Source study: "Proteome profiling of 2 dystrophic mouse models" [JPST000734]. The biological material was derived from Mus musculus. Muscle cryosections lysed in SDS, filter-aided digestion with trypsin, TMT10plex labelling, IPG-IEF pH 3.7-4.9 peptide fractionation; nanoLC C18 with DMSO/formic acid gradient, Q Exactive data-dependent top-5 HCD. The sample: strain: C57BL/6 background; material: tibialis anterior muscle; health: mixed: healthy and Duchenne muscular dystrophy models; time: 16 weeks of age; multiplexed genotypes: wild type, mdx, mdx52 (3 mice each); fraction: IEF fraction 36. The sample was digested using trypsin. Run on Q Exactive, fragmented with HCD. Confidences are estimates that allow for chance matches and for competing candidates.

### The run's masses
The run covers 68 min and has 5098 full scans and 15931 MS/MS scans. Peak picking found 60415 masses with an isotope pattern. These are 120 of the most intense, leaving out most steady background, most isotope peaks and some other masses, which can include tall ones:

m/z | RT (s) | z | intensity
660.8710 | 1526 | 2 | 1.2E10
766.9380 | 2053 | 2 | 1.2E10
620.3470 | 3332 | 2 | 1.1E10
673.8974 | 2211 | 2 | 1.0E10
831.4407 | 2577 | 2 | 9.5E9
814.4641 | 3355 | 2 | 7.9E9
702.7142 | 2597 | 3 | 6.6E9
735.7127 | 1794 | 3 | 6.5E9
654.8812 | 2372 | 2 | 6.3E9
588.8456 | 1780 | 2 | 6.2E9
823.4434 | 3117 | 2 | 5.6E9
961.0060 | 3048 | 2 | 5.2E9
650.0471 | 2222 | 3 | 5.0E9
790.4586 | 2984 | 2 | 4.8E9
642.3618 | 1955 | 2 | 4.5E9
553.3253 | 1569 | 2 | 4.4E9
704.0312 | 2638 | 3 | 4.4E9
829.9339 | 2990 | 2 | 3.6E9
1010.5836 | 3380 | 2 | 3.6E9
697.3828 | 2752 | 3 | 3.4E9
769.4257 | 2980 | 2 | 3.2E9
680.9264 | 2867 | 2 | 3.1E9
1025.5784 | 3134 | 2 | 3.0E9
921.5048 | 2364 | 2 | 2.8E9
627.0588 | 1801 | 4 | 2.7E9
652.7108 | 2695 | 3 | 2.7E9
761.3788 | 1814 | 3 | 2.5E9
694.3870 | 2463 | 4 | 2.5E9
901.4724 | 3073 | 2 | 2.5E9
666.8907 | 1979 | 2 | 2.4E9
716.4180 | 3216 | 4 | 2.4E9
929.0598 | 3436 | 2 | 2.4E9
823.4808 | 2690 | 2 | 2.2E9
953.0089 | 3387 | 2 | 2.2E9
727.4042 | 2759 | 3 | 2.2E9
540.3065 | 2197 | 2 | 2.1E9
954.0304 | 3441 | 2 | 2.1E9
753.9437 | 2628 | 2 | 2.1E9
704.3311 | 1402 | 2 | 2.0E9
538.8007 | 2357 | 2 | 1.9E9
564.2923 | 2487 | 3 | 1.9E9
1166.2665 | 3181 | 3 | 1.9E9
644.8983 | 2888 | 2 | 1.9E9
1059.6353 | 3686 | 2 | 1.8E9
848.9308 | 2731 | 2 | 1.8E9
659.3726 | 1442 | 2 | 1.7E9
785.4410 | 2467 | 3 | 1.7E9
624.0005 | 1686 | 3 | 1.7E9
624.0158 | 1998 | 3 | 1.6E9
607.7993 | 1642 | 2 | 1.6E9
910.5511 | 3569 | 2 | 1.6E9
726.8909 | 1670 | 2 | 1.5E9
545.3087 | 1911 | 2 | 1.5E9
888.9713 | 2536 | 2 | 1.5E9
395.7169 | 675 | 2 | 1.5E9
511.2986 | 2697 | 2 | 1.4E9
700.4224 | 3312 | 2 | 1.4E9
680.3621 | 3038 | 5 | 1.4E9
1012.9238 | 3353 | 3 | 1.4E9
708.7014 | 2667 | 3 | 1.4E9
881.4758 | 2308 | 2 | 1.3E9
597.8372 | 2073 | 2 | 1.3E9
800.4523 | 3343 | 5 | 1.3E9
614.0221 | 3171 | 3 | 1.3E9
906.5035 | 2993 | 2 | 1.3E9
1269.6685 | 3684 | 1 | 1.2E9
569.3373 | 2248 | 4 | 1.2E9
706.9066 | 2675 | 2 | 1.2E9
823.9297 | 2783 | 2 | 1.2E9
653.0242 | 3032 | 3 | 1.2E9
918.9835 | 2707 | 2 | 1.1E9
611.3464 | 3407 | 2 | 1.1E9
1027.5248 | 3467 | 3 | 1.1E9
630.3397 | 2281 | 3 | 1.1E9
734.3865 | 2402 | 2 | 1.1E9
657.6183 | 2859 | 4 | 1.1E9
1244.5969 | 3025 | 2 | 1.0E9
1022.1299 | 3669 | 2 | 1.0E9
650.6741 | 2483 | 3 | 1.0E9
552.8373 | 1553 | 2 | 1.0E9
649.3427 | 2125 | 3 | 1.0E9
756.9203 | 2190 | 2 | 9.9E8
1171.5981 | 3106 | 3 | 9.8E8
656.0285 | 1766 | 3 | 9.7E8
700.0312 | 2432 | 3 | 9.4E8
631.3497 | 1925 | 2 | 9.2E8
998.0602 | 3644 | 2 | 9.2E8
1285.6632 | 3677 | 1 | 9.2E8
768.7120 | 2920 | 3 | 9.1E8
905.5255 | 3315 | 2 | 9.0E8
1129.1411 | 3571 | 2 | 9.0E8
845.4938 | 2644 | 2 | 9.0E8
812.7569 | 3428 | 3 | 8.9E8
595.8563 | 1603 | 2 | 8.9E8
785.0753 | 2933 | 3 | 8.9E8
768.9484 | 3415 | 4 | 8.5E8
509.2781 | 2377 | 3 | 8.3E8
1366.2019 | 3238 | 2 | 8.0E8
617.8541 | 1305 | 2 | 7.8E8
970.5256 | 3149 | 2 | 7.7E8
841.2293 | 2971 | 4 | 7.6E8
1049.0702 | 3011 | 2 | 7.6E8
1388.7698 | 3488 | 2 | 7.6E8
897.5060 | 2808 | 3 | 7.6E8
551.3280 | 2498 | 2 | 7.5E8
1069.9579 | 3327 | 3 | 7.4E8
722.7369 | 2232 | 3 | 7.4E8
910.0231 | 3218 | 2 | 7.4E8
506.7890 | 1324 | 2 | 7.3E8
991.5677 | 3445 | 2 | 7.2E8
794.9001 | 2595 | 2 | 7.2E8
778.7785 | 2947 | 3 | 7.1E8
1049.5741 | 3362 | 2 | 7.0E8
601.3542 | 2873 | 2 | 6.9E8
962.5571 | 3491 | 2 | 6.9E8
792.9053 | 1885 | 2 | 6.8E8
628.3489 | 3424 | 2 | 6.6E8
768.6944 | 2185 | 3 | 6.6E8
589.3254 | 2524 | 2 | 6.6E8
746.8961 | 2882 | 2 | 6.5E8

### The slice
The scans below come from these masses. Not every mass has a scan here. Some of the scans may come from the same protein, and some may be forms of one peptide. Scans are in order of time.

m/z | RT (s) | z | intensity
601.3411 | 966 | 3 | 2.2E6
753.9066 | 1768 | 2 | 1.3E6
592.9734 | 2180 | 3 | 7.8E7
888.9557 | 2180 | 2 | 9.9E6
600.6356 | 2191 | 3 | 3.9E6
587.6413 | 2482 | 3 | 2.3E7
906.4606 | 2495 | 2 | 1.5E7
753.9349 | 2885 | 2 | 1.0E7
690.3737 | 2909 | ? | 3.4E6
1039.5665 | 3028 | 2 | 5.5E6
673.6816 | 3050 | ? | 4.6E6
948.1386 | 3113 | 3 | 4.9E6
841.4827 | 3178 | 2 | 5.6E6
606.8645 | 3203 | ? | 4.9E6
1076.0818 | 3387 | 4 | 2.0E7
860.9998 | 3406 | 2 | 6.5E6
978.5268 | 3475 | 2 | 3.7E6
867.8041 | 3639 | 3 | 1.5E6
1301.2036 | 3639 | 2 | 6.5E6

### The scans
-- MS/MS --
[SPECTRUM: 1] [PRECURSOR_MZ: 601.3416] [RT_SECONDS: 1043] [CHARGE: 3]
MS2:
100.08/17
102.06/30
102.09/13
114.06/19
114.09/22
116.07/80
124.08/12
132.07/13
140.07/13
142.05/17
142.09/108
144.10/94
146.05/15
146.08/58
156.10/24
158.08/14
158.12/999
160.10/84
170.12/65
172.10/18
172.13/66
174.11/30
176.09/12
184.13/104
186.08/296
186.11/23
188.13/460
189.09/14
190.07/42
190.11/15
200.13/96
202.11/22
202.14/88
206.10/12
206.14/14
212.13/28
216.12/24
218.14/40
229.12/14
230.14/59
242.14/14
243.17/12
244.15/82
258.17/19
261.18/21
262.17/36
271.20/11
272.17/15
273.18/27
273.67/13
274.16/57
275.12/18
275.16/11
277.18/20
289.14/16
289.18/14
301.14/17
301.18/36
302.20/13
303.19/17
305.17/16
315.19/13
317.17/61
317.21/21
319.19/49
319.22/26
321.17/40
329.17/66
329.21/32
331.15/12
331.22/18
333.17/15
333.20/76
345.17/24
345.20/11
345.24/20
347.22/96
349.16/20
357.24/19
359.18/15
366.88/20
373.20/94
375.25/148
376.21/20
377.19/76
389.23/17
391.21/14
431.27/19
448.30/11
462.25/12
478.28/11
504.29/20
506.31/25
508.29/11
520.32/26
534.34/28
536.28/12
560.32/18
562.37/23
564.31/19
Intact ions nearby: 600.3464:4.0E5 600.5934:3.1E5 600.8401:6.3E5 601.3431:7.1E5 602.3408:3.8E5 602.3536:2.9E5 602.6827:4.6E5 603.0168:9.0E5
Possible sequences: unknown

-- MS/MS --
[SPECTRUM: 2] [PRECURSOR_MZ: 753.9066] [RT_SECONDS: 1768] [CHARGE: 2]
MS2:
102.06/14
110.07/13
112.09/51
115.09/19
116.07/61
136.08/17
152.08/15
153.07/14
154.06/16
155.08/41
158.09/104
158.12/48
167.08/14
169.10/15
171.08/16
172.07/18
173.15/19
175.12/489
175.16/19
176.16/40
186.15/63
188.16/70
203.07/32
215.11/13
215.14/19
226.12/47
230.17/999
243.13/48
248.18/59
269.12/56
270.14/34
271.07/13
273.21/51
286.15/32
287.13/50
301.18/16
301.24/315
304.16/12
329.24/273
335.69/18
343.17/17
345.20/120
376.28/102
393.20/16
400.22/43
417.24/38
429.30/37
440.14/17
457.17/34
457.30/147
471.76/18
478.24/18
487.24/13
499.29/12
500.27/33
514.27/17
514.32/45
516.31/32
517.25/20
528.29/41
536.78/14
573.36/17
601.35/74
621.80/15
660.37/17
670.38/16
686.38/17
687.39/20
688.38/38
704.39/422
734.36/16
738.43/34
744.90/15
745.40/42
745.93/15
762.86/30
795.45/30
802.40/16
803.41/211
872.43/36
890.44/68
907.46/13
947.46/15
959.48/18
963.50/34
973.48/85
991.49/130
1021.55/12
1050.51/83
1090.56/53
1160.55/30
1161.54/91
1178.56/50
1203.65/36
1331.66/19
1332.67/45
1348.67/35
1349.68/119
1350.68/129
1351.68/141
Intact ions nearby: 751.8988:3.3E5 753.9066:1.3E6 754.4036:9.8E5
Possible sequences: {"[+229.1629]-VQGSSDSTVLER": "99%"}
Peak annotations:
intact tag 230.17
y1 175.12
y6 704.39
a1 301.24
b1 329.24
b6 803.41
b2 457.30
b8 991.49
y1-NH3 158.09
y11-NH3 1161.54
b8-H2O 973.48
y10 1050.51
b4 601.35
b7 890.44
b9 1090.56
imm. R-NH3 112.09
y2-NH3 287.13
y11 1178.56
internal-LE 243.13
b3 514.32
y3-NH3 400.22
y3 417.24
b5 688.38
a2 429.30
b7-H2O 872.43
b10 1203.65
a8 963.50
y2-H2O 286.15
internal-SD 203.07
y4 516.31
y11-H2O 1160.55
y10-NH3++ 517.25
internal-LE-CO 215.14
y6-H2O 686.38
a4 573.36
prec-H2O++ 744.90
imm. E 102.06
y4-NH3 499.29
y2 304.16

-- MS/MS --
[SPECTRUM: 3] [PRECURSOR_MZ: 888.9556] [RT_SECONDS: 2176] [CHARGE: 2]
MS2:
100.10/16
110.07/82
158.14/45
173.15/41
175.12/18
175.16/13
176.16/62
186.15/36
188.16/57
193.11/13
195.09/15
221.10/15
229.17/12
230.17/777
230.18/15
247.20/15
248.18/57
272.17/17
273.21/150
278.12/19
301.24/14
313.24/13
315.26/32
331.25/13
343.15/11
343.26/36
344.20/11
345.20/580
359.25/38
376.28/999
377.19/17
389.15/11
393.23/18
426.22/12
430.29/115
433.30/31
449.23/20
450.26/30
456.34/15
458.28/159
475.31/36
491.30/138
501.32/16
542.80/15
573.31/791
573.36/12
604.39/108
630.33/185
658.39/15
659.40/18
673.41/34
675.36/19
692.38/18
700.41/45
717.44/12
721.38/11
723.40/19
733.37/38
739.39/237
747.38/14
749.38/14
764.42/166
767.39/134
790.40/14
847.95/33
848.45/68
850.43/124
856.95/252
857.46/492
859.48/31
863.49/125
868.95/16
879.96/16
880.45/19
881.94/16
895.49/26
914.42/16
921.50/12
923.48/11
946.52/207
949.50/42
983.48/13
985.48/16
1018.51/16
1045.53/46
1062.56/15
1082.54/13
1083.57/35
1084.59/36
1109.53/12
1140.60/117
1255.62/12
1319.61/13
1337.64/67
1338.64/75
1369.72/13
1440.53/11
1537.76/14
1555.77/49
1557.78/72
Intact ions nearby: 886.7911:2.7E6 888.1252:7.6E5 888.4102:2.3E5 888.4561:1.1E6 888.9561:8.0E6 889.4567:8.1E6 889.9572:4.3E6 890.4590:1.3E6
Possible sequences: {"[+229.1629]-DIDGHM[+15.9949]VC[+57.0215]LDK[+229.1629]": "99%"}
Peak annotations:
y1 376.28
b3 573.31
intact tag 230.17
b1 345.20
prec-CH4SO++ isotope 857.46
prec-CH4SO++ 856.95
a5 739.39
y6-CH4SO 946.52
b4 630.33
y4 764.42
b2 458.28
y2 491.30
b5 767.39
y5 863.49
b6-CH4SO 850.43
y8-CH4SO 1140.60
a2 430.29
y3 604.39
imm. H 110.07
b10-CH4SO isotope 1338.64
b10-CH4SO 1337.64
b7-CH4SO 949.50
y1-NH3 359.25
prec-H2O++ isotope 880.45
b6 914.42
prec-H2O++ 879.96
internal-GH 195.09
y4-NH3 747.38
b5-H2O 749.38
b8-CH4SO 1109.53
y9-CH4SO 1255.62
internal-C[+57.0215]LD 389.15

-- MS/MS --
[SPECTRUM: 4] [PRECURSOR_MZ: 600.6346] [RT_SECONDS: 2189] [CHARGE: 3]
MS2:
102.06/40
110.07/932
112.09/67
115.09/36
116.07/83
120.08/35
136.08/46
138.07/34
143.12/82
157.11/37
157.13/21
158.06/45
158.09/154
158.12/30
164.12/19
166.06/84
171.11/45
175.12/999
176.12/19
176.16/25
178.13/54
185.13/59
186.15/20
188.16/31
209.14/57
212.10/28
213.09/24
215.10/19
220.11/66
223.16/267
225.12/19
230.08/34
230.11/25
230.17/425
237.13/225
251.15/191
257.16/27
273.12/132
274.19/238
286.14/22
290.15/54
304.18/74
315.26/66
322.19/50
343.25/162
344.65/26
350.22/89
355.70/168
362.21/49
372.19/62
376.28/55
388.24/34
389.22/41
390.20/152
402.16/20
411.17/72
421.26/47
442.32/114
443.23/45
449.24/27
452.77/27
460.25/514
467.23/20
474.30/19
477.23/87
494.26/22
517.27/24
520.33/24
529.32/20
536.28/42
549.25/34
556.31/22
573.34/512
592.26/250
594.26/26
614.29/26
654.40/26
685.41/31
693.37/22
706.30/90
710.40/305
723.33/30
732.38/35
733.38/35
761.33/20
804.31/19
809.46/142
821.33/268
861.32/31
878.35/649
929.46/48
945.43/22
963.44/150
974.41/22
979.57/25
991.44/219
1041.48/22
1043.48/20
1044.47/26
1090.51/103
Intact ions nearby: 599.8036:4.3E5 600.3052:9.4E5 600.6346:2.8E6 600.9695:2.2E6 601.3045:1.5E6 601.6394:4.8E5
Possible sequences: {"[+229.1629]-C[+57.0215]SDNDGIVHIAVDR": "99%"}
Peak annotations:
y1 175.12
imm. H 110.07
b6 878.35
y4 460.25
y5 573.34
intact tag 230.17
y6 710.40
b5 821.33
internal-HI-CO 223.16
b3 592.26
internal-VH 237.13
b7 991.44
internal-HI 251.15
y6++ 355.70
y1-NH3 158.09
b1 390.20
a7 963.44
y7 809.46
y2-NH3 273.12
b8 1090.51
b4 706.30
internal-IVH 350.22
b2 477.23
internal-GI-CO 143.12
imm. R-NH3 112.09
y3-NH3 372.19
internal-IA 185.13
internal-VH-CO 209.14
y2 290.15
internal-HIA 322.19
a1 362.21
internal-VHIA 421.26
y4-NH3 443.23
internal-GI 171.11
y3 389.22
y1-H2O 157.11
internal-DN 230.08
b6-NH3 861.32
a2 449.24
b9++ 614.29
y9 979.57
y6-NH3 693.37
b7-NH3 974.41
internal-DGI 286.14
y5-NH3 556.31
internal-IA-CO 157.13
internal-VD 215.10
b5-NH3 804.31

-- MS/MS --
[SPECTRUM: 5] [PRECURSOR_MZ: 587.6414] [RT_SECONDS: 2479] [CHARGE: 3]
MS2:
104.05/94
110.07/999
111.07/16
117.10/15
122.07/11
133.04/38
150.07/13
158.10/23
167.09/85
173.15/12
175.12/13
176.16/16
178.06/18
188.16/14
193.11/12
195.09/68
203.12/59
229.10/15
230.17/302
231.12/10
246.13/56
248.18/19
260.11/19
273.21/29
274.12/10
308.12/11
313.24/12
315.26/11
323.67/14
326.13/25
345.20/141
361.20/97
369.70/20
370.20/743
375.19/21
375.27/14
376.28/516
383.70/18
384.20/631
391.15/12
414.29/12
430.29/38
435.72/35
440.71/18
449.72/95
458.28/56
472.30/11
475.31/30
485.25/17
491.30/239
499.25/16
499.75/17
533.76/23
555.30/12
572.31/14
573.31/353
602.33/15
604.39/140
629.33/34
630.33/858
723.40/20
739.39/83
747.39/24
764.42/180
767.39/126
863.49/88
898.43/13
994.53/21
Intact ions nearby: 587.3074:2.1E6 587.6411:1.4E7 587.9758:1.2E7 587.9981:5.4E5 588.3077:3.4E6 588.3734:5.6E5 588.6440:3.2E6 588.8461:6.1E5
Against scan 3, this peptide measures about 15.99 Da lighter. Recurring here: scan 3's b3, b4, b5, y1, y2, y3, y4 and y5. Moved by the same mass: scan 3's b6 to 898.43.
Possible sequences: {"[+229.1629]-DIDGHMVC[+57.0215]LDK[+229.1629]": "99%"}
Peak annotations:
imm. H 110.07
b4 630.33
b5++ 384.20
y1 376.28
b3 573.31
intact tag 230.17
y2 491.30
y4 764.42
b1 345.20
y3 604.39
b5 767.39
b6++ 449.72
imm. M 104.05
y5 863.49
internal-GH-CO 167.09
a5 739.39
internal-GH 195.09
internal-MV-CO 203.12
internal-C[+57.0215]L-CO 246.13
b2 458.28
a2 430.29
imm. C(cam) 133.04
internal-GHM 326.13
y4-NH3 747.39
y6 994.53
b5-H2O++ 375.19
internal-VC[+57.0215] 260.11
b6-H2O++ 440.71
b7++ isotope 499.75
b7++ 499.25
a4 602.33
b6 898.43
b3-H2O 555.30
internal-MVC[+57.0215] 391.15
internal-MV 231.12
internal-C[+57.0215]L 274.12

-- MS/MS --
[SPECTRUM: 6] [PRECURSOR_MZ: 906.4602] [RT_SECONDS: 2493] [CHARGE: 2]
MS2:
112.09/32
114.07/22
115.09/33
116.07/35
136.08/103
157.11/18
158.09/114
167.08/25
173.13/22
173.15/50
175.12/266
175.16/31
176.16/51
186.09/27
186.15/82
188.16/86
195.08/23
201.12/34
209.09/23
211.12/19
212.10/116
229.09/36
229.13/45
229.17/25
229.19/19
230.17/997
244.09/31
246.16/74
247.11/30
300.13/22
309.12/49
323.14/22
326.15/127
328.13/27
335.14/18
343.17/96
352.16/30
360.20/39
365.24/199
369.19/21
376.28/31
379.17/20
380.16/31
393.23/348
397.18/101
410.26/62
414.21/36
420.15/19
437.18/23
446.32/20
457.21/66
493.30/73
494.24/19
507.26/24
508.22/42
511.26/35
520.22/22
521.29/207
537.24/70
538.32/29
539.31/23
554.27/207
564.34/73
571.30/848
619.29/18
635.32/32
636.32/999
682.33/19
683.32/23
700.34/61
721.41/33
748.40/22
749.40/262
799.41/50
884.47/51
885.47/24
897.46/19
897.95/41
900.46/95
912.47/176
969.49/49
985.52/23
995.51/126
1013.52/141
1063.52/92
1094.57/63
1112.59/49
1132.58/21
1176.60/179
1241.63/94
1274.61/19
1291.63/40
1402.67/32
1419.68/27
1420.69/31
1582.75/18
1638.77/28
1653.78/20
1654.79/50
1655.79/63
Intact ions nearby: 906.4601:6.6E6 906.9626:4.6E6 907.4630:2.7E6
Possible sequences: {"[+229.1629]-YQDLYTVEPNNAR": "99%"}
Peak annotations:
b3 636.32
intact tag 230.17
y5 571.30
b1 393.23
y1 175.12
b4 749.40
b2 521.29
y5-NH3 554.27
a1 365.24
y10 1176.60
b5 912.47
b6 1013.52
internal-PNN 326.15
b6-H2O 995.51
internal-PN 212.10
y1-NH3 158.09
imm. Y 136.08
internal-PNNA 397.18
y3-NH3 343.17
y8 900.46
b8 1241.63
y9 1063.52
y2 246.16
a2 493.30
y4-NH3 457.21
b7-H2O 1094.57
y6 700.34
a5 884.47
y7 799.41
b7 1112.59
y2-NH3 229.13
prec-NH3++ 897.95
y11 1291.63
y3 360.20
internal-NN 229.09
internal-TV 201.12
a4 721.41
y12-NH3 1402.67
imm. R-NH3 112.09
internal-QD 244.09
y12 isotope 1420.69
y12 1419.68
internal-NA 186.09
a6 985.52
y6-NH3 683.32
internal-TV-CO 173.13
internal-NNA 300.13
prec-H2O++ 897.46
y11-NH3 1274.61
y6-H2O 682.33
b3-NH3 619.29
y1-H2O 157.11

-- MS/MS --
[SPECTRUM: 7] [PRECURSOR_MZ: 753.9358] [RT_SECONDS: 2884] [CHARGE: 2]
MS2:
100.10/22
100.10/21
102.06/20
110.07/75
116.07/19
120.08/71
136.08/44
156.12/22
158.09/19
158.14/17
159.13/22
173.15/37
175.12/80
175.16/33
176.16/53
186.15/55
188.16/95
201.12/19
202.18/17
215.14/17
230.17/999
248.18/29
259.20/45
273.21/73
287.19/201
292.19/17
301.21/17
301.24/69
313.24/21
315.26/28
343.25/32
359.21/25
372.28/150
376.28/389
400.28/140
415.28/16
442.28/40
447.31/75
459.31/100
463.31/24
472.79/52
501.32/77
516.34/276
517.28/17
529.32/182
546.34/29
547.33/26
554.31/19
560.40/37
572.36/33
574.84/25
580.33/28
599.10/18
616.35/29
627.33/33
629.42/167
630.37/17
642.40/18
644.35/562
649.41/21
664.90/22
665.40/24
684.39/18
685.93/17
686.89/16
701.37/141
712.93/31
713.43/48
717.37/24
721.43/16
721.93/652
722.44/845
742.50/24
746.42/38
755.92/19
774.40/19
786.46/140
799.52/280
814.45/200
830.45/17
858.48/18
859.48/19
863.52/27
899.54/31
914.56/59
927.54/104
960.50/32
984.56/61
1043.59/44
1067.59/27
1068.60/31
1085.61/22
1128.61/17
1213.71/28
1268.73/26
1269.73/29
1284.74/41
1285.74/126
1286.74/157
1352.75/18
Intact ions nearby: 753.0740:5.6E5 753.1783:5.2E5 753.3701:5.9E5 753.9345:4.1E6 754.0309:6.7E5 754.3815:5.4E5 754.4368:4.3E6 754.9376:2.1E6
Possible sequences: {"[+229.1629]-GLEDGLLGM[+15.9949]K[+229.1629]": "99%"}
Peak annotations:
intact tag 230.17
prec-CH4SO++ isotope 722.44
prec-CH4SO++ 721.93
b4 644.35
y1 376.28
y6-CH4SO 799.52
y3-CH4SO 516.34
b1 287.19
b6 814.45
b3 529.32
y4-CH4SO 629.42
a2 372.28
b5 701.37
b2 400.28
a6 786.46
b7 927.54
y2-CH4SO 459.31
a3 501.32
b8 984.56
y7-CH4SO 914.56
a1 259.20
y8-CH4SO 1043.59
b9-CH4SO isotope 1068.60
a7 899.54
a4 616.35
y3 580.33
b9-CH4SO 1067.59
y6 863.52
y5-CH4SO 742.50
imm. E 102.06

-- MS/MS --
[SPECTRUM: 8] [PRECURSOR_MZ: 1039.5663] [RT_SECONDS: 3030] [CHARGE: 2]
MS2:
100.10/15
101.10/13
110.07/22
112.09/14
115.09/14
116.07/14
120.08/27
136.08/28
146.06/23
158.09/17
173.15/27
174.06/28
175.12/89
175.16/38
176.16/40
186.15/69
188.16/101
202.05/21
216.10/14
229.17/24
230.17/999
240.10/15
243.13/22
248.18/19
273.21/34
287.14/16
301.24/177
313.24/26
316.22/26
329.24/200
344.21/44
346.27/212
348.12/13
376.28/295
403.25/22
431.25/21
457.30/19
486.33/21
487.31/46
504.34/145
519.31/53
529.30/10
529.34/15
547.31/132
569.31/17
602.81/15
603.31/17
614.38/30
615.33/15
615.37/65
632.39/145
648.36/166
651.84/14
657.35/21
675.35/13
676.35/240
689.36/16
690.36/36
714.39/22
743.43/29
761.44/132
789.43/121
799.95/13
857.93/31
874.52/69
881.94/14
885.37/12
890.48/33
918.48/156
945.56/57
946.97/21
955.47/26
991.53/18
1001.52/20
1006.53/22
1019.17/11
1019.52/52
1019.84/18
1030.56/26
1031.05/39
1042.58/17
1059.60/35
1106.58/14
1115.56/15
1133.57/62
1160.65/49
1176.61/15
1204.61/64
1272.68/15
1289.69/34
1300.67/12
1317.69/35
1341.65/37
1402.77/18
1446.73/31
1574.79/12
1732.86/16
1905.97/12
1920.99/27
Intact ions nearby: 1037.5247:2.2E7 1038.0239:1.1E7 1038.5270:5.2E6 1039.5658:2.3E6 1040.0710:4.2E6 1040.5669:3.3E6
Possible sequences: {"[+229.1629]-VW[+31.9898]ELETNALEQQK[+229.1629]": "90%"}
Peak annotations:
intact tag 230.17
y1 376.28
b3 676.35
b1 329.24
a1 301.24
a3 648.36
b5 918.48
y2 504.34
y3 632.39
y4 761.44
b2 547.31
b4 789.43
y5 874.52
y3-NH3 615.37
b8 1204.61
b7 1133.57
y6 945.56
a2 519.31
b6 1019.52
y8 1160.65
y2-NH3 487.31
prec-NH3++ 1031.05
b9 1317.69
y7 1059.60
y9 1289.69
a5 890.48
b10 1446.73
y3-H2O 614.38
y4-H2O 743.43
prec-H2O++ 1030.56
internal-EL 243.13
y2-H2O 486.33
b6-H2O 1001.52
y10 1402.77
a6 991.53
y7-NH3 1042.58
y12-NH3 1732.86
internal-TNA 287.14
a8 1176.61
b7-H2O 1115.56
internal-TN 216.10
internal-W[+31.9898]E 348.12
b9-NH3 1300.67
b11 1574.79
b2-H2O 529.30

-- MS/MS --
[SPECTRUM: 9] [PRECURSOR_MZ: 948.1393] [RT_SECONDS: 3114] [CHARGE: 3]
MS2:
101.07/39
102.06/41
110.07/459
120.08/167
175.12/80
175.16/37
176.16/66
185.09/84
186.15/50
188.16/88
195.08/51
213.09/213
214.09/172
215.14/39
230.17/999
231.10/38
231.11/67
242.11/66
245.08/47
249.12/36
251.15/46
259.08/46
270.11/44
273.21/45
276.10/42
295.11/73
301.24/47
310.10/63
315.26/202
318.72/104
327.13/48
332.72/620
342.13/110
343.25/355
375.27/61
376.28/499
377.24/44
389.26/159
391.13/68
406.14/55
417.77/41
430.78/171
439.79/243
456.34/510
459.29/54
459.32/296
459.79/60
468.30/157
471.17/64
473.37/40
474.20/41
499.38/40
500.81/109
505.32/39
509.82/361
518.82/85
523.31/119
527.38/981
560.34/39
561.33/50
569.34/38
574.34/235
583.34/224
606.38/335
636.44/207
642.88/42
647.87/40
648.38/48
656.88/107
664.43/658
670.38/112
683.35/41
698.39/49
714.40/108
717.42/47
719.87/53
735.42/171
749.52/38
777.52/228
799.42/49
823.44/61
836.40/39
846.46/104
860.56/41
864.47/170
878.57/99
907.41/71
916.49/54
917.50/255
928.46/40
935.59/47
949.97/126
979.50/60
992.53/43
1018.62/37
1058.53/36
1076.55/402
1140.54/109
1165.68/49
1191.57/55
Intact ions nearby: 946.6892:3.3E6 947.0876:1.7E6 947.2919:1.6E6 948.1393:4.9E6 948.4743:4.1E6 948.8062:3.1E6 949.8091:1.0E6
Possible sequences: {"[+229.1629]-ILAHLTGTEFM[+15.9949]QDPDEEFM[+15.9949]K[+229.1629]": "99%"}
Peak annotations:
intact tag 230.17
b3 527.38
b4 664.43
b4++ 332.72
b2 456.34
y1 376.28
imm. H 110.07
y7-CH4SO 1076.55
b8-H2O++ 509.82
b1 343.25
y3-CH4SO 606.38
y2-CH4SO 459.32
b6++ 439.79
b9-H2O++ 574.34
b5 777.52
b9++ 583.34
internal-DP 213.09
a4 636.44
a1 315.26
y4-CH4SO 735.42
b6-H2O++ 430.78
y5-CH4SO 864.47
imm. F 120.08
b5++ 389.26
b7++ 468.30
y2 523.31
y3 670.38
internal-PDE 342.13
y7 1140.54
b10++ 656.88
b6 878.57
b8++ 518.82
internal-DP-CO 185.09
internal-FM[+15.9949] 295.11
internal-M[+15.9949]QD 391.13
internal-PDEE 471.17
y6-CH4SO 979.50
b7-H2O++ isotope 459.79
y8-CH4SO 1191.57
b7-H2O++ 459.29
y4 799.42
b9 1165.68
b10-H2O++ isotope 648.38
b7 935.59
internal-DE 245.08
internal-HL 251.15
internal-M[+15.9949]Q 276.10
imm. E 102.06
b6-H2O 860.56
b10-H2O++ 647.87
a3 499.38
y5 928.46
imm. Q 101.07
internal-LT 215.14
a5 749.52
internal-TE 231.10
b8-H2O 1018.62

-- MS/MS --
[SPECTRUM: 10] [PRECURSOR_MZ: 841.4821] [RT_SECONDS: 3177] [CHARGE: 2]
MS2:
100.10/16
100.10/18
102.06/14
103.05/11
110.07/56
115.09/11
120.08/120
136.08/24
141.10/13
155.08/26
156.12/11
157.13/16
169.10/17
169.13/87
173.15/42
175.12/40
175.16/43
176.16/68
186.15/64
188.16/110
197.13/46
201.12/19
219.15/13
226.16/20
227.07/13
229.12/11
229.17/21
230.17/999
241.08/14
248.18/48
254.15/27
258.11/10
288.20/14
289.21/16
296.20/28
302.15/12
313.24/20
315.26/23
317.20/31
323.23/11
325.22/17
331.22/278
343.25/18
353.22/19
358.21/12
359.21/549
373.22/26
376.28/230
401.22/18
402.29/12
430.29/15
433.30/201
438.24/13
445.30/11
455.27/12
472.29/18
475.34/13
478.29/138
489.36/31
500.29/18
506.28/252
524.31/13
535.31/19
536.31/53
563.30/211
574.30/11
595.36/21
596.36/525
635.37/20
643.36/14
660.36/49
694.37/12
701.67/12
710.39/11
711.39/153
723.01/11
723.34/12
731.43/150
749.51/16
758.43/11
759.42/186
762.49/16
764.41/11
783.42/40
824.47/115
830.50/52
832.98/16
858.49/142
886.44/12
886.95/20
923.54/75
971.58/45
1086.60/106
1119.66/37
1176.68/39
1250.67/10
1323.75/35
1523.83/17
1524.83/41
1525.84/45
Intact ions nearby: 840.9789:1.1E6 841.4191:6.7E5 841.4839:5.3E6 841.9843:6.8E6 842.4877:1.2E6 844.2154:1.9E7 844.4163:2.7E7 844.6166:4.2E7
Possible sequences: {"[+229.1629]-EFGPVVIDYGK[+229.1629]": "99%"}
Peak annotations:
intact tag 230.17
b1 359.21
y3 596.36
a1 331.22
b2 506.28
y1 376.28
b3 563.30
y2 433.30
b5 759.42
y4 711.39
a5 731.43
b6 858.49
a2 478.29
imm. F 120.08
y5 824.47
b8 1086.60
internal-PV-CO 169.13
y6 923.54
a6 830.50
b4 660.36
internal-PV 197.13
b7 971.58
y9 1176.68
y8 1119.66
y10 1323.75
internal-PVV 296.20
internal-GPV 254.15
internal-GP 155.08
imm. Y 136.08
internal-ID-CO 201.12
internal-GPVV 353.22
a3 535.31
internal-FGPV 401.22
imm. E 102.06
internal-PVVID 524.31
internal-FGP 302.15
y4-NH3 694.37
internal-ID 229.12

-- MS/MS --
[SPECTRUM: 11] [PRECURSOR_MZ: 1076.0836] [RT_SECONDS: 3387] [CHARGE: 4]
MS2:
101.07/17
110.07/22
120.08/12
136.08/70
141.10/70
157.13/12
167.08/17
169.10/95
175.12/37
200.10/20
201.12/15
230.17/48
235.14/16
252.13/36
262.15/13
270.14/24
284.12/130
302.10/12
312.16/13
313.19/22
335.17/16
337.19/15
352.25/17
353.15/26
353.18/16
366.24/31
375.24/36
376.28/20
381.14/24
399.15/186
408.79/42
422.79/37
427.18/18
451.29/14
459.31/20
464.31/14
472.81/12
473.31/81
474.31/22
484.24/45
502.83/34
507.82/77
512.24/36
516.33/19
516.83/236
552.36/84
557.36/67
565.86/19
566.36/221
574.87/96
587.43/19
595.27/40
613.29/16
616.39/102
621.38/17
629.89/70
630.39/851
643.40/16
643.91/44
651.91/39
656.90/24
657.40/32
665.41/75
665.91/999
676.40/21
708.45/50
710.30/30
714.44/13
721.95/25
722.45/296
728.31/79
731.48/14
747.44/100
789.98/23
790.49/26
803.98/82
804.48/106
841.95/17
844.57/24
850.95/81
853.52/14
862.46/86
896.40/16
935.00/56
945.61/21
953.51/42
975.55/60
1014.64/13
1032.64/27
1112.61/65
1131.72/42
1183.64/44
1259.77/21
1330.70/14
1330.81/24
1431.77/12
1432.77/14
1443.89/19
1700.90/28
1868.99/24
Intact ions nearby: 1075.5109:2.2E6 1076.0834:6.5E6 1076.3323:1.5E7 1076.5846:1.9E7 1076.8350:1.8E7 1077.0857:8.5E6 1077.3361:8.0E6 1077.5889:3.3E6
Possible sequences: {"[+229.1629]-K[+229.1629]GSITSVQAIYVPADDLTDPAPATTFAHLDATTVLSR": "99%"}
Peak annotations:
b9++ 665.91
b8++ 630.39
b10++ 722.45
b6++ 516.83
b7++ 566.36
internal-PADD 399.15
internal-PAD 284.12
b11++ isotope 804.48
y7 747.44
internal-PA 169.10
y8 862.46
b11++ 803.98
b5++ 473.31
y16++ 850.95
b6-H2O++ 507.82
internal-PA-CO 141.10
imm. Y 136.08
b7-H2O++ 557.36
y10 1112.61
y9 975.55
y18++ 935.00
intact tag 230.17
y11 1183.64
b7 1131.72
y1 175.12
b4++ 422.79
y3 375.24
internal-PAT-H2O 252.13
internal-PADDL 512.24
b9-NH3++ 657.40
b3++ 366.24
y16 1700.90
b6 1032.64
b9 1330.81
y18 1868.99
internal-PAT 270.14
b9-H2O++ 656.90
b4 844.57
internal-QAI 313.19
imm. H 110.07
y4 474.31
y6 676.40
b5 945.61
b8 1259.77
internal-QA 200.10
b10 1443.89
b1 587.43
y16-H2O++ 841.95
imm. Q 101.07
b8-H2O++ 621.38
internal-PADDLT 613.29
internal-SI 201.12
internal-PAPA 337.19
b5-H2O++ 464.31
b12++ 853.52
y13 isotope 1432.77
b3 731.48
y2 262.15
b6-H2O 1014.64
internal-ADD 302.10
y13 1431.77
imm. F 120.08

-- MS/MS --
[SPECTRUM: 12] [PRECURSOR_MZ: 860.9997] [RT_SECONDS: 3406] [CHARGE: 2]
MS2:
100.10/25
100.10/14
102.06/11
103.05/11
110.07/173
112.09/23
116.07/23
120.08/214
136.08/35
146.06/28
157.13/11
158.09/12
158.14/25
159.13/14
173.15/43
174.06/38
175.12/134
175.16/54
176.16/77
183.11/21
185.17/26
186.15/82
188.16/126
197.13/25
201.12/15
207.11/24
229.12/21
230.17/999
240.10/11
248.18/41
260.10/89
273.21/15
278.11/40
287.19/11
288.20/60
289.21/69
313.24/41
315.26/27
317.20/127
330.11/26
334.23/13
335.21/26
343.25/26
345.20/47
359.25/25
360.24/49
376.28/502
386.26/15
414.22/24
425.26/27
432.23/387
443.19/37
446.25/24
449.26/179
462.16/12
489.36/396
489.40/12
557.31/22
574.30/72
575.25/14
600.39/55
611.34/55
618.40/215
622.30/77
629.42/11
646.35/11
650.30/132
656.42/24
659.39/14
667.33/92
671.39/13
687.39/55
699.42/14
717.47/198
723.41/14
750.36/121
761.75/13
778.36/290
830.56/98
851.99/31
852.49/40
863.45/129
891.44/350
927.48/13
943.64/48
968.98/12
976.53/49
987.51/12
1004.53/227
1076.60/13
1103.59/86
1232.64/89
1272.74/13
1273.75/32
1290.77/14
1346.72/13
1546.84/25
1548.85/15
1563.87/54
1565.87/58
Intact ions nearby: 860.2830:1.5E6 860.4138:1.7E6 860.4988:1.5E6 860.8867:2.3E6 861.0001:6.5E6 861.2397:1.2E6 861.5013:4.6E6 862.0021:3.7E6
Possible sequences: {"[+229.1629]-SDW[+31.9898]QLIVELK[+229.1629]": "90%"}
Peak annotations:
intact tag 230.17
y1 376.28
y2 489.36
b2 432.23
b5 891.44
b4 778.36
b6 1004.53
y3 618.40
y4 717.47
b3 650.30
a5 863.45
b1 317.20
a4 750.36
y5 830.56
b8 1232.64
b7 1103.59
a3 622.30
a1 289.21
y3-H2O 600.39
a6 976.53
y6 943.64
prec-NH3++ 852.49
prec-H2O++ 851.99
y1-NH3 359.25
b2-H2O 414.22
internal-VE 229.12
internal-VE-CO 201.12
internal-DW[+31.9898]QL 575.25
y8-NH3 1272.74
b6-NH3 987.51
internal-DW[+31.9898]Q 462.16
imm. E 102.06

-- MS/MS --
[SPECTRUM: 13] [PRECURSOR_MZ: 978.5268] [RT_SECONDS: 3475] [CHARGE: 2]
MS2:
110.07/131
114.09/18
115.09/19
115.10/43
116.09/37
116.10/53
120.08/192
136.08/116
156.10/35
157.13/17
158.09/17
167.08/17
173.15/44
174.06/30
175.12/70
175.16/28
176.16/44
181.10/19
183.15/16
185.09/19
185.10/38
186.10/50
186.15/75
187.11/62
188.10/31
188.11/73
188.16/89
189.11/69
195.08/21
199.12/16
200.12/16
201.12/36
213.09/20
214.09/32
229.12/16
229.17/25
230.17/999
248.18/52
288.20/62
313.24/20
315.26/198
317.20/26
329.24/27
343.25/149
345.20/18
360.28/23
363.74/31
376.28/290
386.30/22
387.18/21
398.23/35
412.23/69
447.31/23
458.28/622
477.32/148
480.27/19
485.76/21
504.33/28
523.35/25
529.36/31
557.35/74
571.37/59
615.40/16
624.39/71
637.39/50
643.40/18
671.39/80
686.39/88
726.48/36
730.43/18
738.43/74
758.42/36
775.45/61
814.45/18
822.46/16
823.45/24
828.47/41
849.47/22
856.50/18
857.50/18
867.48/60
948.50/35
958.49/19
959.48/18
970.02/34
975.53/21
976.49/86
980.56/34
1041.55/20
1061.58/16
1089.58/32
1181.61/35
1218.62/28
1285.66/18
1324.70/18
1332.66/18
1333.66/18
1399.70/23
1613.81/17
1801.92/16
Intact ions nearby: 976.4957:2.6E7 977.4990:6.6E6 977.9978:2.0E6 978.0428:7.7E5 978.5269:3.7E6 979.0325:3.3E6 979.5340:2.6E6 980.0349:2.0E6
Possible sequences: {"[+229.1629]-IDVNSW[+31.9898]IENFTK[+229.1629]": "90%"}
Peak annotations:
intact tag 230.17
b2 458.28
y1 376.28
a1 315.26
imm. F 120.08
b1 343.25
y2 477.32
b6 976.49
b4 671.39
b3 557.35
y4 738.43
y3 624.39
y5 867.48
b5 758.42
a6 948.50
y7-NH3 1181.61
prec-NH3++ 970.02
y6 980.56
b7 1089.58
a3 529.36
b8 1218.62
y9 1399.70
y5-H2O 849.47
b6-H2O 958.49
a4 643.40
b9 isotope 1333.66
a5 730.43
y8 1285.66
b9 1332.66
y11 1613.81
a7 1061.58

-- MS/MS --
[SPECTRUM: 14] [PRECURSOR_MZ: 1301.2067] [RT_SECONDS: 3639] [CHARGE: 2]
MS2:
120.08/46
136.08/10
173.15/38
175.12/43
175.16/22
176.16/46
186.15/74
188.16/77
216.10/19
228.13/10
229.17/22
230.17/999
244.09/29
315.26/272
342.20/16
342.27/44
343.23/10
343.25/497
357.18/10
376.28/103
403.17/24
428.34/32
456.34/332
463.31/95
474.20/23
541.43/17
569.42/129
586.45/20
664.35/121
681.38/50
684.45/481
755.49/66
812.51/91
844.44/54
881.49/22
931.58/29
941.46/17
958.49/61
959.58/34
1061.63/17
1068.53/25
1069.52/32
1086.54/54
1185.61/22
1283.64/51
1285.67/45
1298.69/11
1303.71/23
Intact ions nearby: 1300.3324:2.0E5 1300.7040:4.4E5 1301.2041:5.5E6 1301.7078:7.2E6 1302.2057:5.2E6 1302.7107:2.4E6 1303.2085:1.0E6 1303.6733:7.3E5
Possible sequences: {"[+229.1629]-ILLDAGFTNELVQNYW[+31.9898]SK[+229.1629]": "90%"}
Peak annotations:
intact tag 230.17
b1 343.25
b4 684.45
b2 456.34
a1 315.26
b3 569.42
y3-NH3 664.35
y1 376.28
y2 463.31
b6 812.51
b5 755.49
y5 958.49
y6 1086.54
y4 844.44
y3 681.38
imm. F 120.08
b7 959.58
a2 428.34
y6-NH3 1069.52
internal-NE 244.09
a7 931.58
y6-H2O 1068.53
b10 1303.71
y7 1185.61
internal-TN 216.10
y5-NH3 941.46
a3 541.43
internal-LLD 342.20
y8 1298.69
internal-VQ 228.13
internal-NEL 357.18
imm. Y 136.08

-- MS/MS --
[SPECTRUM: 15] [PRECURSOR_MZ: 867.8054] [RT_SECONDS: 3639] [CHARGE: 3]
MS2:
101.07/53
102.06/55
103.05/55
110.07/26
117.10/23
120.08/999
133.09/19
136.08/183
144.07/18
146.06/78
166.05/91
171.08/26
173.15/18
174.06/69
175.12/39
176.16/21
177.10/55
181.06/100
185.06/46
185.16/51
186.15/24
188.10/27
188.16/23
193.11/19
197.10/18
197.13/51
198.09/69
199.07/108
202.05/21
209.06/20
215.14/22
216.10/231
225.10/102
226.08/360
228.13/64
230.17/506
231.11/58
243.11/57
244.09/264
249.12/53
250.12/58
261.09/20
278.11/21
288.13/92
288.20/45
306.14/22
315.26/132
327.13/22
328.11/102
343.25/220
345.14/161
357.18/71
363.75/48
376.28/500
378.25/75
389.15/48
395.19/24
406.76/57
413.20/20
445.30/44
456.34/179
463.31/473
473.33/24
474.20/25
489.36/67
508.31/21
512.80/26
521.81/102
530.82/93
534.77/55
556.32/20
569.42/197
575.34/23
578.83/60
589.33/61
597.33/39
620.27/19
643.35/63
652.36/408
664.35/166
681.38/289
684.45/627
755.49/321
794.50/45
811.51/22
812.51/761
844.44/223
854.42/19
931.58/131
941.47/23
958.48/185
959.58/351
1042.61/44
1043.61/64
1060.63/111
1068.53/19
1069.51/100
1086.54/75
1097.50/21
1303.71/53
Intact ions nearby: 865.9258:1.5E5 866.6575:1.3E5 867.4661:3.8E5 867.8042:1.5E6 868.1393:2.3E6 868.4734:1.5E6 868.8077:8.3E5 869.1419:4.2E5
The same neutral mass as scan 14, in a different charge state and at about the same time. The peaks in common include that scan's b7, b10, y1, y2, y3, y4, y5 and y6.
Possible sequences: {"[+229.1629]-ILLDAGFTNELVQNYW[+31.9898]SK[+229.1629]": "90%"}
Peak annotations:
imm. F 120.08
b6 812.51
b4 684.45
intact tag 230.17
y1 376.28
y2 463.31
internal-NE-H2O 226.08
b7 959.58
b5 755.49
y3 681.38
internal-NE 244.09
internal-TN 216.10
y4 844.44
b1 343.25
b3 569.42
y5 958.48
imm. Y 136.08
b2 456.34
y3-NH3 664.35
internal-TNE 345.14
a1 315.26
a7 931.58
b8 1060.63
y6-NH3 1069.51
internal-GFT-H2O 288.13
y6 1086.54
internal-NEL 357.18
internal-TN-H2O 198.09
internal-VQ 228.13
internal-NY-CO 250.12
internal-FT-H2O 231.11
internal-QN 243.11
imm. E 102.06
y6-H2O++ 534.77
b10 1303.71
imm. Q 101.07
internal-FT 249.12
b6-H2O 794.50
y2-H2O 445.30
b8-H2O 1042.61
internal-TN-CO 188.10
y5-NH3 941.47
internal-GFT 306.14
internal-TNE-H2O 327.13
internal-NY 278.11
y6-H2O 1068.53

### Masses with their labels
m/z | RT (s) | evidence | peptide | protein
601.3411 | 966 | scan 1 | unknown | -
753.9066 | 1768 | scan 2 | [+229.1629]-VQGSSDSTVLER | Myo18b
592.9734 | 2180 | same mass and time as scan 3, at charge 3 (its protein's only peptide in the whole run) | [+229.1629]-DIDGHM[+15.9949]VC[+57.0215]LDK[+229.1629] | Gpx4 (rests on one peptide)
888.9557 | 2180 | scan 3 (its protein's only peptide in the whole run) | [+229.1629]-DIDGHM[+15.9949]VC[+57.0215]LDK[+229.1629] | Gpx4 (rests on one peptide)
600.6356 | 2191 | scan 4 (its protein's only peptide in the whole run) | [+229.1629]-C[+57.0215]SDNDGIVHIAVDR | Lemd3 (rests on one peptide)
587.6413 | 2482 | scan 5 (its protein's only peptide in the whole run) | [+229.1629]-DIDGHMVC[+57.0215]LDK[+229.1629] | Gpx4 (rests on one peptide)
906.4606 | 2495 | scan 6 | [+229.1629]-YQDLYTVEPNNAR | Cacna2d1
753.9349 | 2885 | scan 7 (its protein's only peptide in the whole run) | [+229.1629]-GLEDGLLGM[+15.9949]K[+229.1629] | Fkbp15 (rests on one peptide)
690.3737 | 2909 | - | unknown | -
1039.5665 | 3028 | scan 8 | [+229.1629]-VW[+31.9898]ELETNALEQQK[+229.1629] | Myo18b
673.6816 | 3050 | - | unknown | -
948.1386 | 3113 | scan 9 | [+229.1629]-ILAHLTGTEFM[+15.9949]QDPDEEFM[+15.9949]K[+229.1629] | Pdlim7
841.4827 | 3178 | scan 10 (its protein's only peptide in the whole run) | [+229.1629]-EFGPVVIDYGK[+229.1629] | Dync1h1 (rests on one peptide)
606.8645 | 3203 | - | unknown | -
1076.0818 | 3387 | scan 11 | [+229.1629]-K[+229.1629]GSITSVQAIYVPADDLTDPAPATTFAHLDATTVLSR | Atp5f1b
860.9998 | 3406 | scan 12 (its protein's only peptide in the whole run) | [+229.1629]-SDW[+31.9898]QLIVELK[+229.1629] | Eif5b (rests on one peptide)
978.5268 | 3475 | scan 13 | [+229.1629]-IDVNSW[+31.9898]IENFTK[+229.1629] | Cacna2d1
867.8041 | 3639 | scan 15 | [+229.1629]-ILLDAGFTNELVQNYW[+31.9898]SK[+229.1629] | Cacna2d1
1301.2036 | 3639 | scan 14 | [+229.1629]-ILLDAGFTNELVQNYW[+31.9898]SK[+229.1629] | Cacna2d1

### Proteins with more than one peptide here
- Scans 2 and 8: 2 peptides of Myosin XVIIIb (Myo18b, E9PV66). These scans cover residues 1085-1096 and 1730-1742 of its 2605 residues.
- Scans 6, 13, 14 and 15: 3 peptides of Voltage-dependent calcium channel subunit alpha-2/delta-1 (Cacna2d1, O08532). These scans cover residues 64-76, 705-722 and 816-827 of its 1103 residues.